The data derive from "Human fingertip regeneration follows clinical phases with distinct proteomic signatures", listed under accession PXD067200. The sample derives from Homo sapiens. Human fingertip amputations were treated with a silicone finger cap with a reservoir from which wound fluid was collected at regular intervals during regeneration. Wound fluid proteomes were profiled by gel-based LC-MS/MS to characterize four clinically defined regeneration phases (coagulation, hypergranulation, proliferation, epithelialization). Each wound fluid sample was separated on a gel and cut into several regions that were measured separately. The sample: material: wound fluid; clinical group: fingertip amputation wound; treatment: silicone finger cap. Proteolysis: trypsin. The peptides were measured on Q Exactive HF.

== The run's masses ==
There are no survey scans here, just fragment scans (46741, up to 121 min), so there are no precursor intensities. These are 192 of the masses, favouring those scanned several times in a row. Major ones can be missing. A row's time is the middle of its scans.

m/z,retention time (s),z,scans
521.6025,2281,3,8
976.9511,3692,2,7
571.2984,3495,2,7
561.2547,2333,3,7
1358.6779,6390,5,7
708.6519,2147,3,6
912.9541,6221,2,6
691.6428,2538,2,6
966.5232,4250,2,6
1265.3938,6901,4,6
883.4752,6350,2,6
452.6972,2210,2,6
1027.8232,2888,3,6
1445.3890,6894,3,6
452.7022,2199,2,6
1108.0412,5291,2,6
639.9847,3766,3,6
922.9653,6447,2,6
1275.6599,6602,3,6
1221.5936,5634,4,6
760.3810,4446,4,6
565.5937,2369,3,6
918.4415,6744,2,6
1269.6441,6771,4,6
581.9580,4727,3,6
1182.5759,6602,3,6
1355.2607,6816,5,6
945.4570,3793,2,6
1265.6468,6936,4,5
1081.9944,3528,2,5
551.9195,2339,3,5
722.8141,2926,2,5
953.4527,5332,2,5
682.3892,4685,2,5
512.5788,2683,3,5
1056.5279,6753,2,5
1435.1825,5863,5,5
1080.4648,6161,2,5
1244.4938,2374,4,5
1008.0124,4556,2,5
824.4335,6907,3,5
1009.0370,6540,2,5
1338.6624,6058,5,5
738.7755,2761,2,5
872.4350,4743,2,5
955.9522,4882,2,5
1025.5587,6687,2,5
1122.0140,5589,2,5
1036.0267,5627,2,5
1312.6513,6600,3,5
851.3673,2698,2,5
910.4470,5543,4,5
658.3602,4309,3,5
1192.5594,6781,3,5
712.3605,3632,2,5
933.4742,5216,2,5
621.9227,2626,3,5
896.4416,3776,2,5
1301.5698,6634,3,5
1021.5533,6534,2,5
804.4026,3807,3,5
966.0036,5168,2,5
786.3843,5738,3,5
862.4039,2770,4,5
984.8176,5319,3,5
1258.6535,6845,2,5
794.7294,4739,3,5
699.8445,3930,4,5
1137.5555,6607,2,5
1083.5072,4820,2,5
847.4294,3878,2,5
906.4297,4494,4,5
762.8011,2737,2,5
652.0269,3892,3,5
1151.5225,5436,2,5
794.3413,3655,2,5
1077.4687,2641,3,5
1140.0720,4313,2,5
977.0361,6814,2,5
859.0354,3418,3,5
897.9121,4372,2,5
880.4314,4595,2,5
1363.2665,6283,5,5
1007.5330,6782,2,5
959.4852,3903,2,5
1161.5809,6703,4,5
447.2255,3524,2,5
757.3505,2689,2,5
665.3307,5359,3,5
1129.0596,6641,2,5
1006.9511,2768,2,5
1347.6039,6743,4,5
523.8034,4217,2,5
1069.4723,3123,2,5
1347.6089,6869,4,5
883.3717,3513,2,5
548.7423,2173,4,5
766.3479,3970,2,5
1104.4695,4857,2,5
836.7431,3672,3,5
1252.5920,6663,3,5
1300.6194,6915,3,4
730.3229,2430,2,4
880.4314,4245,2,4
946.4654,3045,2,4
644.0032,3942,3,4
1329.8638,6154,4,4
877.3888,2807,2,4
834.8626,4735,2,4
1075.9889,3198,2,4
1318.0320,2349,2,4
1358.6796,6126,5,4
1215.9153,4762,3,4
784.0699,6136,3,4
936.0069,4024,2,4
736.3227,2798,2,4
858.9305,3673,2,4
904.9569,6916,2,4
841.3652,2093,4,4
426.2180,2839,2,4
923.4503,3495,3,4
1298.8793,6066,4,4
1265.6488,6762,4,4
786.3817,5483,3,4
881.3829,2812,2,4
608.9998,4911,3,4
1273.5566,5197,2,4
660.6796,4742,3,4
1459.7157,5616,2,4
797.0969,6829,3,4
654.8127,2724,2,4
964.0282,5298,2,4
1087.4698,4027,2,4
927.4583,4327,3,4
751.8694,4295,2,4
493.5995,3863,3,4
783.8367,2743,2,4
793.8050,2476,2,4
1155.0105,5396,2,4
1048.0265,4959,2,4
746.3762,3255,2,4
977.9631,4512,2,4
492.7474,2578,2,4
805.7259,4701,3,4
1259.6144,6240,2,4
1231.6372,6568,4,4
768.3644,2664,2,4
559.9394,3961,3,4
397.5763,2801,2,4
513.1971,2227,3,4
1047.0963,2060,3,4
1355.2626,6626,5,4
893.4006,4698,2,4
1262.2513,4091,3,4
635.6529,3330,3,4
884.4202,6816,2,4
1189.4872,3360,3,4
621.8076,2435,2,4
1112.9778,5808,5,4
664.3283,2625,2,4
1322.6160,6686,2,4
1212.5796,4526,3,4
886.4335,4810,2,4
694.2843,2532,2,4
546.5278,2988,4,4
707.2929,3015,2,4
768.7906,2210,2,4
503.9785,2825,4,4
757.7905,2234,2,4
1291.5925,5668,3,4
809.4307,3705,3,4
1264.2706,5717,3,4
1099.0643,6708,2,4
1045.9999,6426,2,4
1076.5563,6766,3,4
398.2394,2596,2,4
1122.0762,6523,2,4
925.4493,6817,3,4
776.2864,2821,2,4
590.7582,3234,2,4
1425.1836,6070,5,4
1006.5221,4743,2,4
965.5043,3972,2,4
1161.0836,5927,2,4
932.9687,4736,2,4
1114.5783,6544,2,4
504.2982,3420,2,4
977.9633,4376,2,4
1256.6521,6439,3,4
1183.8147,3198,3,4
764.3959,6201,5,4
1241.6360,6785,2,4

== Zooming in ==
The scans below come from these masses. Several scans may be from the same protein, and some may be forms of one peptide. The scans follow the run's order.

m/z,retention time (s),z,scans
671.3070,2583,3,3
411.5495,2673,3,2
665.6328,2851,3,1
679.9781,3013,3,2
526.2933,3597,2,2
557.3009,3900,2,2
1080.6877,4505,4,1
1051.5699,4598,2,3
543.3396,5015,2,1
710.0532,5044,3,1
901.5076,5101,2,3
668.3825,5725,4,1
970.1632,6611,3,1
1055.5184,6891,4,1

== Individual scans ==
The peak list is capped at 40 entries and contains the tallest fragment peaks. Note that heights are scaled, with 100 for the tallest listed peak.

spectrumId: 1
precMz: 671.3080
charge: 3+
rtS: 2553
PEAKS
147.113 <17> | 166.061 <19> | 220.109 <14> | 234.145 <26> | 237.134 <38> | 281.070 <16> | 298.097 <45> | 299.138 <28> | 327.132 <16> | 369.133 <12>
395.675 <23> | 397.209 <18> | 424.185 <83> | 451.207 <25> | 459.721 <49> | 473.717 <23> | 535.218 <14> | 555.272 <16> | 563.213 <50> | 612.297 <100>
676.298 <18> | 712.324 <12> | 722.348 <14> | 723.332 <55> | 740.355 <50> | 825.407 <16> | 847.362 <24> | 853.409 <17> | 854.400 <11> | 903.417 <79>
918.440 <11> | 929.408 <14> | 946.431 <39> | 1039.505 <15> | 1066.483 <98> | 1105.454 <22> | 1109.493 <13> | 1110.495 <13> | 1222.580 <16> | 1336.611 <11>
Peak labels: 147.113 [y1 +K]; 234.145 [y2 +S]; 397.209 [y3 +Y]; 555.272 [y5 +GT]; 612.297 [y6 +G]; 740.355 [y7 +Q]; 903.417 [y8 +Y]; 1066.483 [y9 +Y]; 1222.580 [y11 +GV]; 1336.611 [y12 +N]; 298.097 [b2 +C(cam)H]; 369.133 [b3 +A]; 563.213 [b5 +GH]; 676.298 [b6 +L]; 395.675 [b7++ +N]; 847.362 [b8 +G]; 424.185 [b8++]; 946.431 [b9 +V]; 473.717 [b9++]; 1109.493 [b10 +Y]; 722.348 [y7-H2O]; 723.332 [y7-NH3]; 929.408 [b9-NH3]; 535.218 [a5]; 918.440 [a9]; 299.138 [int(YY-CO)]; 327.132 [int(YY)]; 1110.495 [b10 isotope]
Peptide matches:
* C(cam)HAGHLNGVYYQGGTYSK | 99%
From: Fibrinogen gamma chain (FGG, P02679)

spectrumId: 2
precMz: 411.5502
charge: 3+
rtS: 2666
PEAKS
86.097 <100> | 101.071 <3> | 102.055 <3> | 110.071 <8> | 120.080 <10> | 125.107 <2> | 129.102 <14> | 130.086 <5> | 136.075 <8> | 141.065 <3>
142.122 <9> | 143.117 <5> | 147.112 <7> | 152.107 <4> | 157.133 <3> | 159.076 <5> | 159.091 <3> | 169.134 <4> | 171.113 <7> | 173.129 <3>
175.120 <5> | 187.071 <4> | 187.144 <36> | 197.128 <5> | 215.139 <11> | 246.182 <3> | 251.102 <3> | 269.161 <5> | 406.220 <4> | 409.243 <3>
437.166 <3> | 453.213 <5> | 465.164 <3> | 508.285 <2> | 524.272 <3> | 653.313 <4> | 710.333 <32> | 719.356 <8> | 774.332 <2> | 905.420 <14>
Peak labels: 269.161 [y2 +HL]; 406.220 [y3 +H]; 719.356 [y6 +GQQ]; 905.420 [y8 +GE]; 453.213 [y8++]; 215.139 [b2 +LT]; 197.128 [b2-H2O]; 187.144 [a2]; 143.117 [int(IG-CO)]; 159.076 [int(GE-CO)]; 171.113 [int(IG)]; 187.071 [int(GE)]; 86.097 [imm L/I]; 101.071 [imm Q]; 102.055 [imm E]; 110.071 [imm H]
Peptide matches:
* LTIGEGQQHHL | 99%
From: Fibrinogen gamma chain (FGG, P02679)

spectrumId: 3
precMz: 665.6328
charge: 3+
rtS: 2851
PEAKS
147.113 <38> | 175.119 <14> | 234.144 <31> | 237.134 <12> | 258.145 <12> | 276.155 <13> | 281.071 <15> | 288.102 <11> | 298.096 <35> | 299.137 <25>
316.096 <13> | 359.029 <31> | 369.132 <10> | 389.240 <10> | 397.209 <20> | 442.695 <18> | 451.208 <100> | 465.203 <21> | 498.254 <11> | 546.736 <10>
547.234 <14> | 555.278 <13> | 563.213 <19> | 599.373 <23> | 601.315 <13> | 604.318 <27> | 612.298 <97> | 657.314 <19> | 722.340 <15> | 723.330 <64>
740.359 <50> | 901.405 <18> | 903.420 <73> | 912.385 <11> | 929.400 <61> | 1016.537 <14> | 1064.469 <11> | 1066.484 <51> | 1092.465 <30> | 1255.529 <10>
Against scan 1, the neutral mass is about 17.03 Da lighter. Recurring here: that scan's y1, y2, y3, y5, y6, y7, y8 and y9. Moved by the same mass, divided by the ion's charge: that scan's b9 to 929.400, b9++ to 465.203, b10 to 1092.465.
Peak labels: 147.113 [y1 +K]; 234.144 [y2 +S]; 397.209 [y3 +Y]; 498.254 [y4 +T]; 555.278 [y5 +G]; 612.298 [y6 +G]; 740.359 [y7 +Q]; 903.420 [y8 +Y]; 1066.484 [y9 +Y]; 298.096 [b2 +C(cam)H]; 369.132 [b3 +A]; 563.213 [b5 +GH]; 929.400 [b9]; 465.203 [b9++]; 1092.465 [b10 +Y]; 546.736 [b10++]; 1255.529 [b11 +Y]; 722.340 [y7-H2O]; 723.330 [y7-NH3]; 901.405 [a9]; 1064.469 [a10]
Peptide matches:
* C(cam)HAGHLN(-nh3)GVYYQGGTYSK | 70%
From: Fibrinogen gamma chain (FGG, P02679), if the peptide is right

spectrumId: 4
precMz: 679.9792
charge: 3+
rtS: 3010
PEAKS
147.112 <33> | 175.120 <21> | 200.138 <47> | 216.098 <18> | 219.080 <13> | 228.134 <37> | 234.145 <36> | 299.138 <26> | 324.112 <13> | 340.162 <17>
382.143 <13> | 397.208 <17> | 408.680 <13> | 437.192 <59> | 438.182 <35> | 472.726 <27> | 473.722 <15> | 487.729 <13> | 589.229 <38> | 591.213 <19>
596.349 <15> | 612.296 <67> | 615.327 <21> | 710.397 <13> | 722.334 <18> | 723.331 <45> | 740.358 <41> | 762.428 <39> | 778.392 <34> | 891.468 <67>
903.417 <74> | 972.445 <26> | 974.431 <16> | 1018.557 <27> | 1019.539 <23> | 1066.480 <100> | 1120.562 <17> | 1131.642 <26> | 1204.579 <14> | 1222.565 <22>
Relative to scan 1, the neutral mass is about 26.01 Da heavier. Shared peaks include scan 1's y1, y2, y3, y6, y7, y8, y9 and y11. Shifted by that mass, divided by the ion's charge: that scan's b2 to 324.112, b5 to 589.229, b7++ to 408.680, b8++ to 437.192, b9 to 972.445.
Peak labels: 147.112 [y1 +K]; 234.145 [y2 +S]; 397.208 [y3 +Y]; 612.296 [y6 +GGT]; 740.358 [y7 +Q]; 903.417 [y8 +Y]; 1066.480 [y9 +Y]; 1222.565 [y11 +GV]; 324.112 [b2 +(+26)-C(cam)H]; 589.229 [b5 +AGH]; 408.680 [b7++ +LN]; 437.192 [b8++ +G]; 972.445 [b9 +V]; 723.331 [y7-NH3]; 200.138 [int(LN-CO)]; 216.098 [int(GGT)]; 228.134 [int(LN)]
Peptide matches:
* (+26)-C(cam)HAGHLNGVYYQGGTYSK | 85%
From: Fibrinogen gamma chain (FGG, P02679)

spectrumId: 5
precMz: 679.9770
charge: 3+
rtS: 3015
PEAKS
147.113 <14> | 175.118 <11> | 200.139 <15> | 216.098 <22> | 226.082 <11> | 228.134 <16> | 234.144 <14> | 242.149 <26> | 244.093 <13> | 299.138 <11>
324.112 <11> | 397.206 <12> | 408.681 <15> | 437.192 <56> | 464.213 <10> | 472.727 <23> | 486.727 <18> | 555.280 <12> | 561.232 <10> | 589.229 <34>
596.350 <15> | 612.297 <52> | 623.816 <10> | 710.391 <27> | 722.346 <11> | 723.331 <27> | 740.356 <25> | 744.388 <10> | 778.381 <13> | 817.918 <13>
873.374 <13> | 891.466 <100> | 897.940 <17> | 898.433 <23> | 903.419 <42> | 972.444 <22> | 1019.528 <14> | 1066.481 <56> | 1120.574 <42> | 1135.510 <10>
The same precursor as scan 4 and at about the same time. Recurring here: that scan's b9, y1, y2, y3, y6, y7, y8 and y9.
Peak labels: 147.113 [y1 +K]; 234.144 [y2 +S]; 397.206 [y3 +Y]; 555.280 [y5 +GT]; 612.297 [y6 +G]; 740.356 [y7 +Q]; 903.419 [y8 +Y]; 1066.481 [y9 +Y]; 324.112 [b2 +(+26)-C(cam)H]; 589.229 [b5 +AGH]; 408.681 [b7++ +LN]; 873.374 [b8 +G]; 437.192 [b8++]; 972.444 [b9 +V]; 486.727 [b9++]; 1135.510 [b10 +Y]; 722.346 [y7-H2O]; 723.331 [y7-NH3]; 561.232 [a5]; 200.139 [int(LN-CO)]; 216.098 [int(GGT)]; 228.134 [int(LN)]
Peptide matches:
* (+26)-C(cam)HAGHLNGVYYQGGTYSK | 85%
From: Fibrinogen gamma chain (FGG, P02679)

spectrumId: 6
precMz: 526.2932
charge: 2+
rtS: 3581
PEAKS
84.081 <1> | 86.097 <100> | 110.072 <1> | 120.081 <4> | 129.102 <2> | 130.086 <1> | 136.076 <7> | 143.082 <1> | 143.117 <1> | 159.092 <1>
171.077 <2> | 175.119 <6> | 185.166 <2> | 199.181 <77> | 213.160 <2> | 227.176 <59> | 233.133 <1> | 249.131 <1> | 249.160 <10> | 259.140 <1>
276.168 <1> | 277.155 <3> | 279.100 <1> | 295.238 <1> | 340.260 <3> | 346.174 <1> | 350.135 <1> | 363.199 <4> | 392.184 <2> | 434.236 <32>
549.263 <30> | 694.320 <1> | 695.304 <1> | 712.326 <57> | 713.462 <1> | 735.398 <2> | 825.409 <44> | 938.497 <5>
Peak labels: 276.168 [y2 +SR(me)]; 363.199 [y3 +S]; 434.236 [y4 +A]; 549.263 [y5 +D]; 712.326 [y6 +Y]; 825.409 [y7 +I]; 938.497 [y8 +L]; 227.176 [b2 +LL]; 340.260 [b3 +I]; 259.140 [y2-NH3]; 346.174 [y3-NH3]; 694.320 [y6-H2O]; 695.304 [y6-NH3]; 199.181 [a2]; 249.160 [int(IY-CO)]; 277.155 [int(IY)]; 279.100 [int(YD)]; 350.135 [int(YDA)]; 392.184 [int(IYD)]; 86.097 [imm L/I]; 136.076 [imm Y]
Peptide matches:
* LLIYDASSR(me) | 50%
From: Immunoglobulin kappa variable 3D-20 (IGKV3D-20, A0A0C4DH25), if the peptide is right

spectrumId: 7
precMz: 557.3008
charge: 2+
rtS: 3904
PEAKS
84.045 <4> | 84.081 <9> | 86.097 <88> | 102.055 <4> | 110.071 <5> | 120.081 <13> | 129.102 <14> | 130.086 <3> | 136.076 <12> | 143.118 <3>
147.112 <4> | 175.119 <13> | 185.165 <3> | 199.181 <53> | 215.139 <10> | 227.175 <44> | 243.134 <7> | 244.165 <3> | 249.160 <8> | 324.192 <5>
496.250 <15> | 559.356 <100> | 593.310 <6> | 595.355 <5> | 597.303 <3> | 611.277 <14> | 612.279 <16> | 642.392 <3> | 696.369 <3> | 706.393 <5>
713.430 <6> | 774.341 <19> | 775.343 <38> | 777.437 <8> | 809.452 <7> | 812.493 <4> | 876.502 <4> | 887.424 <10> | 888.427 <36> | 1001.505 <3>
Peak labels: 175.119 [y1 +R]; 496.250 [y4 +ASY]; 611.277 [y5 +S(fo)]; 774.341 [y6 +Y]; 887.424 [y7 +I]; 227.175 [b2 +LL]; 199.181 [a2]; 86.097 [imm L/I]; 136.076 [imm Y]
Peptide matches:
* LLIYS(fo)ASYR | 90%

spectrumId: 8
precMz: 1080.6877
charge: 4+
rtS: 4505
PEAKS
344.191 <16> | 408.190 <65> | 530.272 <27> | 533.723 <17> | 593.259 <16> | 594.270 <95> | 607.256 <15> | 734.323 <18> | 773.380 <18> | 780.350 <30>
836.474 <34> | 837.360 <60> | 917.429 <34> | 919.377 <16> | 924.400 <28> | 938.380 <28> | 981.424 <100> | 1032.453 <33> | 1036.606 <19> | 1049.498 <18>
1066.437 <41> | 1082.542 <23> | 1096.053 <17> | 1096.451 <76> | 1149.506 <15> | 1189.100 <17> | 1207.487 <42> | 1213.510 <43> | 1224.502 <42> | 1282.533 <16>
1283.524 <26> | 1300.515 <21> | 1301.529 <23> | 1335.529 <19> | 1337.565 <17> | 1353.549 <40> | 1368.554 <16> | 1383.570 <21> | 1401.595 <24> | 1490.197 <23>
Peak labels: 408.190 [y3 +M(ox)NK]; 594.270 [y4 +W]; 780.350 [y5 +W]; 837.360 [y6 +G]; 924.400 [y7 +S]; 981.424 [y8 +G]; 1096.451 [y9 +D]; 1224.502 [y10 +Q]; 1353.549 [y11 +E]; 734.323 [b6]; 938.380 [b8 +GM(ox)]; 1066.437 [b9 +Q]; 533.723 [b9++]; 1213.510 [b10 +F]; 607.256 [b10++]; 1401.595 [b12 +ST]; 1368.554 [b23++]; 344.191 [y3-CH4SO]; 530.272 [y4-CH4SO]; 917.429 [y8-CH4SO]; 1032.453 [y9-CH4SO]; 1207.487 [y10-NH3]; 1335.529 [y11-H2O]; 1300.515 [y22-H2O++]; 1149.506 [b10-CH4SO]; 1282.533 [b11-H2O]; 1283.524 [b11-NH3]; 1383.570 [b12-H2O]
Peptide matches:
* FFTSHNGM(ox)QFSTWDNDNDKFEGNC(cam)AEQDGSGWWM(ox)NK | 90%
From: Fibrinogen gamma chain (FGG, P02679)

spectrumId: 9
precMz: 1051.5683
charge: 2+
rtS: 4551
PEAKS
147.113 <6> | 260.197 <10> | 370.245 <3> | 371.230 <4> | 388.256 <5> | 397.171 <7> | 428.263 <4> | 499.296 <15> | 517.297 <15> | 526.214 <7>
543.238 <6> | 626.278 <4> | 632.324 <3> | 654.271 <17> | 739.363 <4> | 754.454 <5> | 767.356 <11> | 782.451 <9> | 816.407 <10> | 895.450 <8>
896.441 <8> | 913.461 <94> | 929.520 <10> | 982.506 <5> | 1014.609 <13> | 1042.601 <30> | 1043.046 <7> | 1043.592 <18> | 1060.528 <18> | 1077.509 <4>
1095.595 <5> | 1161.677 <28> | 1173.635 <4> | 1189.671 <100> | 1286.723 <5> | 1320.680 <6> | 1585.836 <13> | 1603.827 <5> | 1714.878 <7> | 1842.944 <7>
Peak labels: 147.113 [y1 +K]; 260.197 [y2 +L]; 388.256 [y3 +Q]; 517.297 [y4 +E]; 632.324 [y5 +D]; 816.407 [y7 +PS]; 913.461 [y8 +P]; 1060.528 [y9 +F]; 1320.680 [y11 +FI]; 1603.827 [y14 +PSV]; 428.263 [b4]; 499.296 [b5 +A]; 782.451 [b8 +PSV]; 929.520 [b9 +F]; 1042.601 [b10 +I]; 1189.671 [b11 +F]; 1286.723 [b12 +P]; 1585.836 [b15 +PSD]; 1714.878 [b16 +E]; 1842.944 [b17 +Q]; 370.245 [y3-H2O]; 371.230 [y3-NH3]; 895.450 [y8-H2O]; 896.441 [y8-NH3]; 754.454 [a8]; 1014.609 [a10]; 1161.677 [a11]; 1043.046 [parent-NH3++]; 397.171 [int(PPSD)]; 526.214 [int(PPSDE)]; 654.271 [int(PPSDEQ)]
Peptide matches:
* RTVAAPSVFIFPPSDEQLK | 99%
From: Immunoglobulin kappa constant (IGKC, P01834)

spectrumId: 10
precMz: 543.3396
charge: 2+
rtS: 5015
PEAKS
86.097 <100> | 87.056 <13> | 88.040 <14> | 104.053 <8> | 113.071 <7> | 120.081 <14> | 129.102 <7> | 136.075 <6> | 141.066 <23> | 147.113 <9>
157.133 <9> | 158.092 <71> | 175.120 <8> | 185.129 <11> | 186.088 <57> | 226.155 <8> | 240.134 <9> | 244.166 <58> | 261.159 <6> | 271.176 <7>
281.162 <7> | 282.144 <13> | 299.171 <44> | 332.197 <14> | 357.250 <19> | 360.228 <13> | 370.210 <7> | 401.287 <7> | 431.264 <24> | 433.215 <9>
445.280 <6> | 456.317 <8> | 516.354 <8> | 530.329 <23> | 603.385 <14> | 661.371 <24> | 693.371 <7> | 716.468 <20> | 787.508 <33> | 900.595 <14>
Peak labels: 147.113 [y1 +K]; 244.166 [y2 +P]; 357.250 [y3 +L]; 456.317 [y4 +V]; 603.385 [y5 +F]; 716.468 [y6 +L]; 787.508 [y7 +A]; 900.595 [y8 +L]; 186.088 [b2 +NA]; 299.171 [b3 +L]; 370.210 [b4 +A]; 129.102 [y1-H2O]; 226.155 [y2-H2O]; 281.162 [b3-H2O]; 282.144 [b3-NH3]; 87.056 [a1]; 158.092 [a2]; 271.176 [a3]; 157.133 [int(AL-CO)]; 185.129 [int(AL)]; 261.159 [int(LF)]; 332.197 [int(ALF)]; 360.228 [int(LFV)]; 431.264 [int(ALFV)]; 445.280 [int(LALF)]; 86.097 [imm L/I]; 120.081 [imm F]
Peptide matches:
* NALALFVLPK | 99%
From: Thyroxine-binding globulin (SERPINA7, P05543)

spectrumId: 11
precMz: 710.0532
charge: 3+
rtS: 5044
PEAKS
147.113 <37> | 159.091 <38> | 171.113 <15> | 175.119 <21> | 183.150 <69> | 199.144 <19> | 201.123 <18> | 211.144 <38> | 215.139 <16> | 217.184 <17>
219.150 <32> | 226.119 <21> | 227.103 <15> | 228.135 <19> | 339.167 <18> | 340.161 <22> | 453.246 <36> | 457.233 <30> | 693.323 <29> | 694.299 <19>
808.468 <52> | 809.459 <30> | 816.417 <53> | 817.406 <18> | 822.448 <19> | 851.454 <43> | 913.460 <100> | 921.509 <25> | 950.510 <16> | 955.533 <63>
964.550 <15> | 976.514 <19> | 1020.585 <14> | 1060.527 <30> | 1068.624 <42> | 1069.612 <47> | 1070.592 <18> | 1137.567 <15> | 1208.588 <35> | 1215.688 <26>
Peak labels: none
Peptide matches: no peptide assigned

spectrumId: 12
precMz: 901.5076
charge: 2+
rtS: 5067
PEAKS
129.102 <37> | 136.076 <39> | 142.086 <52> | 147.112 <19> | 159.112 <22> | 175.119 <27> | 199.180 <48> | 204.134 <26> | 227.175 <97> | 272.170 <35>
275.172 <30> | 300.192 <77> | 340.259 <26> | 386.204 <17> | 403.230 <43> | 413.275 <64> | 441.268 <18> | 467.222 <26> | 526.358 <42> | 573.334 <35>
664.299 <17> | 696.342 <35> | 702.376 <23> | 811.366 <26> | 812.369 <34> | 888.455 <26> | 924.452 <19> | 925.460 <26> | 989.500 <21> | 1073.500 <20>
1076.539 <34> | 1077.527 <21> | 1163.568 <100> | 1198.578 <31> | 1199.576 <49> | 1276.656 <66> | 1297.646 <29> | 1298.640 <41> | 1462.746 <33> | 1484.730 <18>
Peak labels: 147.112 [y1 +K]; 204.134 [y2 +G]; 275.172 [y3 +A]; 403.230 [y4 +Q]; 573.334 [y6 +GI]; 702.376 [y7 +E]; 888.455 [y8 +W]; 989.500 [y9 +T]; 1076.539 [y10 +S]; 1163.568 [y11 +S]; 1276.656 [y12 +L]; 1462.746 [y13 +K(cm)]; 227.175 [b2 +IL]; 340.259 [b3 +I]; 526.358 [b4 +K(cm)]; 129.102 [y1-H2O]; 386.204 [y4-NH3]; 199.180 [a2]; 300.192 [int(IK(cm))]; 413.275 [int(LIK(cm))]
Peptide matches:
* ILIK(cm)LSSTWEGIQAGK | 75%
From: Transaldolase (TALDO1, P37837), if the peptide is right

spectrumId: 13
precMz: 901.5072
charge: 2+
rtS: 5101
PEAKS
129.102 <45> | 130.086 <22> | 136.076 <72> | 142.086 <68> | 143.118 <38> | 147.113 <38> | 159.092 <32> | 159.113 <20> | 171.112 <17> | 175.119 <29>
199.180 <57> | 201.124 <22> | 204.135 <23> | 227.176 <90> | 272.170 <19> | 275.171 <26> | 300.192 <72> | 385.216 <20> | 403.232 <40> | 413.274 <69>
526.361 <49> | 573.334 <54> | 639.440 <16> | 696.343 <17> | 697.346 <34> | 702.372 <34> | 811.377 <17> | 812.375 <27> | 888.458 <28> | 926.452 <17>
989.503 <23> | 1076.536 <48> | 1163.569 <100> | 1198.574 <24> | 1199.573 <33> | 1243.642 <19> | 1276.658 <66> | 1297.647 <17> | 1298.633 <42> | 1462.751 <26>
Peak labels: 147.113 [y1 +K]; 204.135 [y2 +G]; 275.171 [y3 +A]; 403.232 [y4 +Q]; 573.334 [y6 +GI]; 702.372 [y7 +E]; 888.458 [y8 +W]; 989.503 [y9 +T]; 1076.536 [y10 +S]; 1163.569 [y11 +S]; 1276.658 [y12 +L]; 1462.751 [y13 +K(cm)]; 227.176 [b2 +IL]; 526.361 [b4 +IK(cm)]; 639.440 [b5 +L]; 129.102 [y1-H2O]; 130.086 [y1-NH3]; 385.216 [y4-H2O]; 199.180 [a2]; 143.118 [int(GI-CO)]; 171.112 [int(GI)]; 201.124 [int(LS)]; 300.192 [int(IK(cm))]; 413.274 [int(LIK(cm))]; 159.092 [imm W]
Peptide matches:
* ILIK(cm)LSSTWEGIQAGK | 75%
From: Transaldolase (TALDO1, P37837), if the peptide is right

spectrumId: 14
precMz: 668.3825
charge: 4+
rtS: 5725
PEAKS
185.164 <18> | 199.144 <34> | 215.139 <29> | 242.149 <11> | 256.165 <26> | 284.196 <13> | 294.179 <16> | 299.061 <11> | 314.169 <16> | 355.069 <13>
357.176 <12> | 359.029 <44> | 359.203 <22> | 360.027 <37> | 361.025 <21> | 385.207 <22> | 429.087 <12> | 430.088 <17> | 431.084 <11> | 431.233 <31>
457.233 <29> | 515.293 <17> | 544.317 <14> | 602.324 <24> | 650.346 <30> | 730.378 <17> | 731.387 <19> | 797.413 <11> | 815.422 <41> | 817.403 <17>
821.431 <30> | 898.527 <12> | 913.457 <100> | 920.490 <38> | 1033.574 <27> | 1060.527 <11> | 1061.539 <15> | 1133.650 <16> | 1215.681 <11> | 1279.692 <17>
Peak labels: 294.179 [y2 +FK]; 431.233 [y3 +H]; 544.317 [y4 +I]; 821.431 [y6 +NY]; 920.490 [y7 +V]; 1033.574 [y8 +L]; 1279.692 [y10 +M(ox)V]; 199.144 [b2 +VV]; 256.165 [b3 +G]; 1215.681 [y10-CH4SO]; 284.196 [int(GLI)]; 357.176 [int(IQD)]
Peptide matches:
* VVGLIQDLKPNTIM(ox)VLVNYIHFK | 90%
From: Thyroxine-binding globulin (SERPINA7, P05543)

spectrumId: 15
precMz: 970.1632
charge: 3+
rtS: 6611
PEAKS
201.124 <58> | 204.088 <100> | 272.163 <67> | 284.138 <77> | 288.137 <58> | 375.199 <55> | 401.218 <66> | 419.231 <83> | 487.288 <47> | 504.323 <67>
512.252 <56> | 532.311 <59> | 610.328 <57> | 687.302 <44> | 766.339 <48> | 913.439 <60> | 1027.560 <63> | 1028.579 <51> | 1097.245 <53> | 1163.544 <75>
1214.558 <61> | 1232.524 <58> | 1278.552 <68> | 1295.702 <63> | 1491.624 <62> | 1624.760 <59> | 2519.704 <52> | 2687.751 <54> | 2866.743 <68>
Peak labels: 375.199 [y3 +AER]; 512.252 [y4 +H]; 1163.544 [y10]; 1278.552 [y11 +D]; 272.163 [b3 +LGT]; 419.231 [b4 +F]; 532.311 [b5 +I]; 1214.558 [y11-CH4SO]; 401.218 [b4-H2O]; 504.323 [a5]
Peptide matches:
* LGTFILLFNPWLNVDSVFM(ox)GNHAER via the M+2 peak | 85%
From: Protein-glutamine gamma-glutamyltransferase E (TGM3, Q08188)

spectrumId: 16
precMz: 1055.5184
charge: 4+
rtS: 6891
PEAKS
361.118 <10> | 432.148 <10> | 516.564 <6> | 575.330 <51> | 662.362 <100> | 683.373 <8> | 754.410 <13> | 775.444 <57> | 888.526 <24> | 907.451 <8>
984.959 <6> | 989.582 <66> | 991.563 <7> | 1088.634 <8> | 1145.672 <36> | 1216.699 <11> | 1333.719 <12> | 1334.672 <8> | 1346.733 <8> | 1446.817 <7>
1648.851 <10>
Peak labels: 575.330 [y5]; 662.362 [y6 +S]; 775.444 [y7 +I]; 888.526 [y8 +L]; 989.582 [y9 +T]; 1088.634 [y10 +V]; 1145.672 [y11 +G]; 1216.699 [y12 +A]; 984.959 [b16++]; 361.118 [int(C(cam)AE)]
Peptide matches:
* ELEEQHGIHC(cam)NM(ox)TLLFSFAQAVAC(cam)AEAGVTLISPFVGR | 60%
From: Transaldolase (TALDO1, P37837), if the peptide is right

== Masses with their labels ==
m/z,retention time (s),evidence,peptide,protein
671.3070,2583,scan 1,C(cam)HAGHLNGVYYQGGTYSK,FGG
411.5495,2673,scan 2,LTIGEGQQHHL,FGG
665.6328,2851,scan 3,C(cam)HAGHLN(-nh3)GVYYQGGTYSK (uncertain),"FGG, if the peptide is right"
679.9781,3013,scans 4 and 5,(+26)-C(cam)HAGHLNGVYYQGGTYSK,FGG
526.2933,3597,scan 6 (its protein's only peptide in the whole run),LLIYDASSR(me) (uncertain),"IGKV3D-20, if the peptide is right (rests on one peptide)"
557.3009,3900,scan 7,LLIYS(fo)ASYR,-
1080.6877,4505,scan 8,FFTSHNGM(ox)QFSTWDNDNDKFEGNC(cam)AEQDGSGWWM(ox)NK,FGG
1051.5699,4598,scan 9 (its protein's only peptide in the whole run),RTVAAPSVFIFPPSDEQLK,IGKC (rests on one peptide)
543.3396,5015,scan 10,NALALFVLPK,SERPINA7
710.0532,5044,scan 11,unassigned,-
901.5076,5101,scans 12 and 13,ILIK(cm)LSSTWEGIQAGK (uncertain),"TALDO1, if the peptide is right"
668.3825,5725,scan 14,VVGLIQDLKPNTIM(ox)VLVNYIHFK,SERPINA7
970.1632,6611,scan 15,LGTFILLFNPWLNVDSVFM(ox)GNHAER via the M+2 peak,TGM3
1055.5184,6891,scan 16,ELEEQHGIHC(cam)NM(ox)TLLFSFAQAVAC(cam)AEAGVTLISPFVGR (uncertain),"TALDO1, if the peptide is right"

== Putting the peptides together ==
- Scans 1, 2, 4, 5 and 8: 3 peptides of Fibrinogen gamma chain (FGG, P02679). These scans cover residues 329-382 and 418-428 of its 453 residues. Scan 3 may belong here too.
- Scans 10 and 14: 2 peptides of Thyroxine-binding globulin (SERPINA7, P05543). These scans cover residues 185-207 and 264-273 of its 415 residues.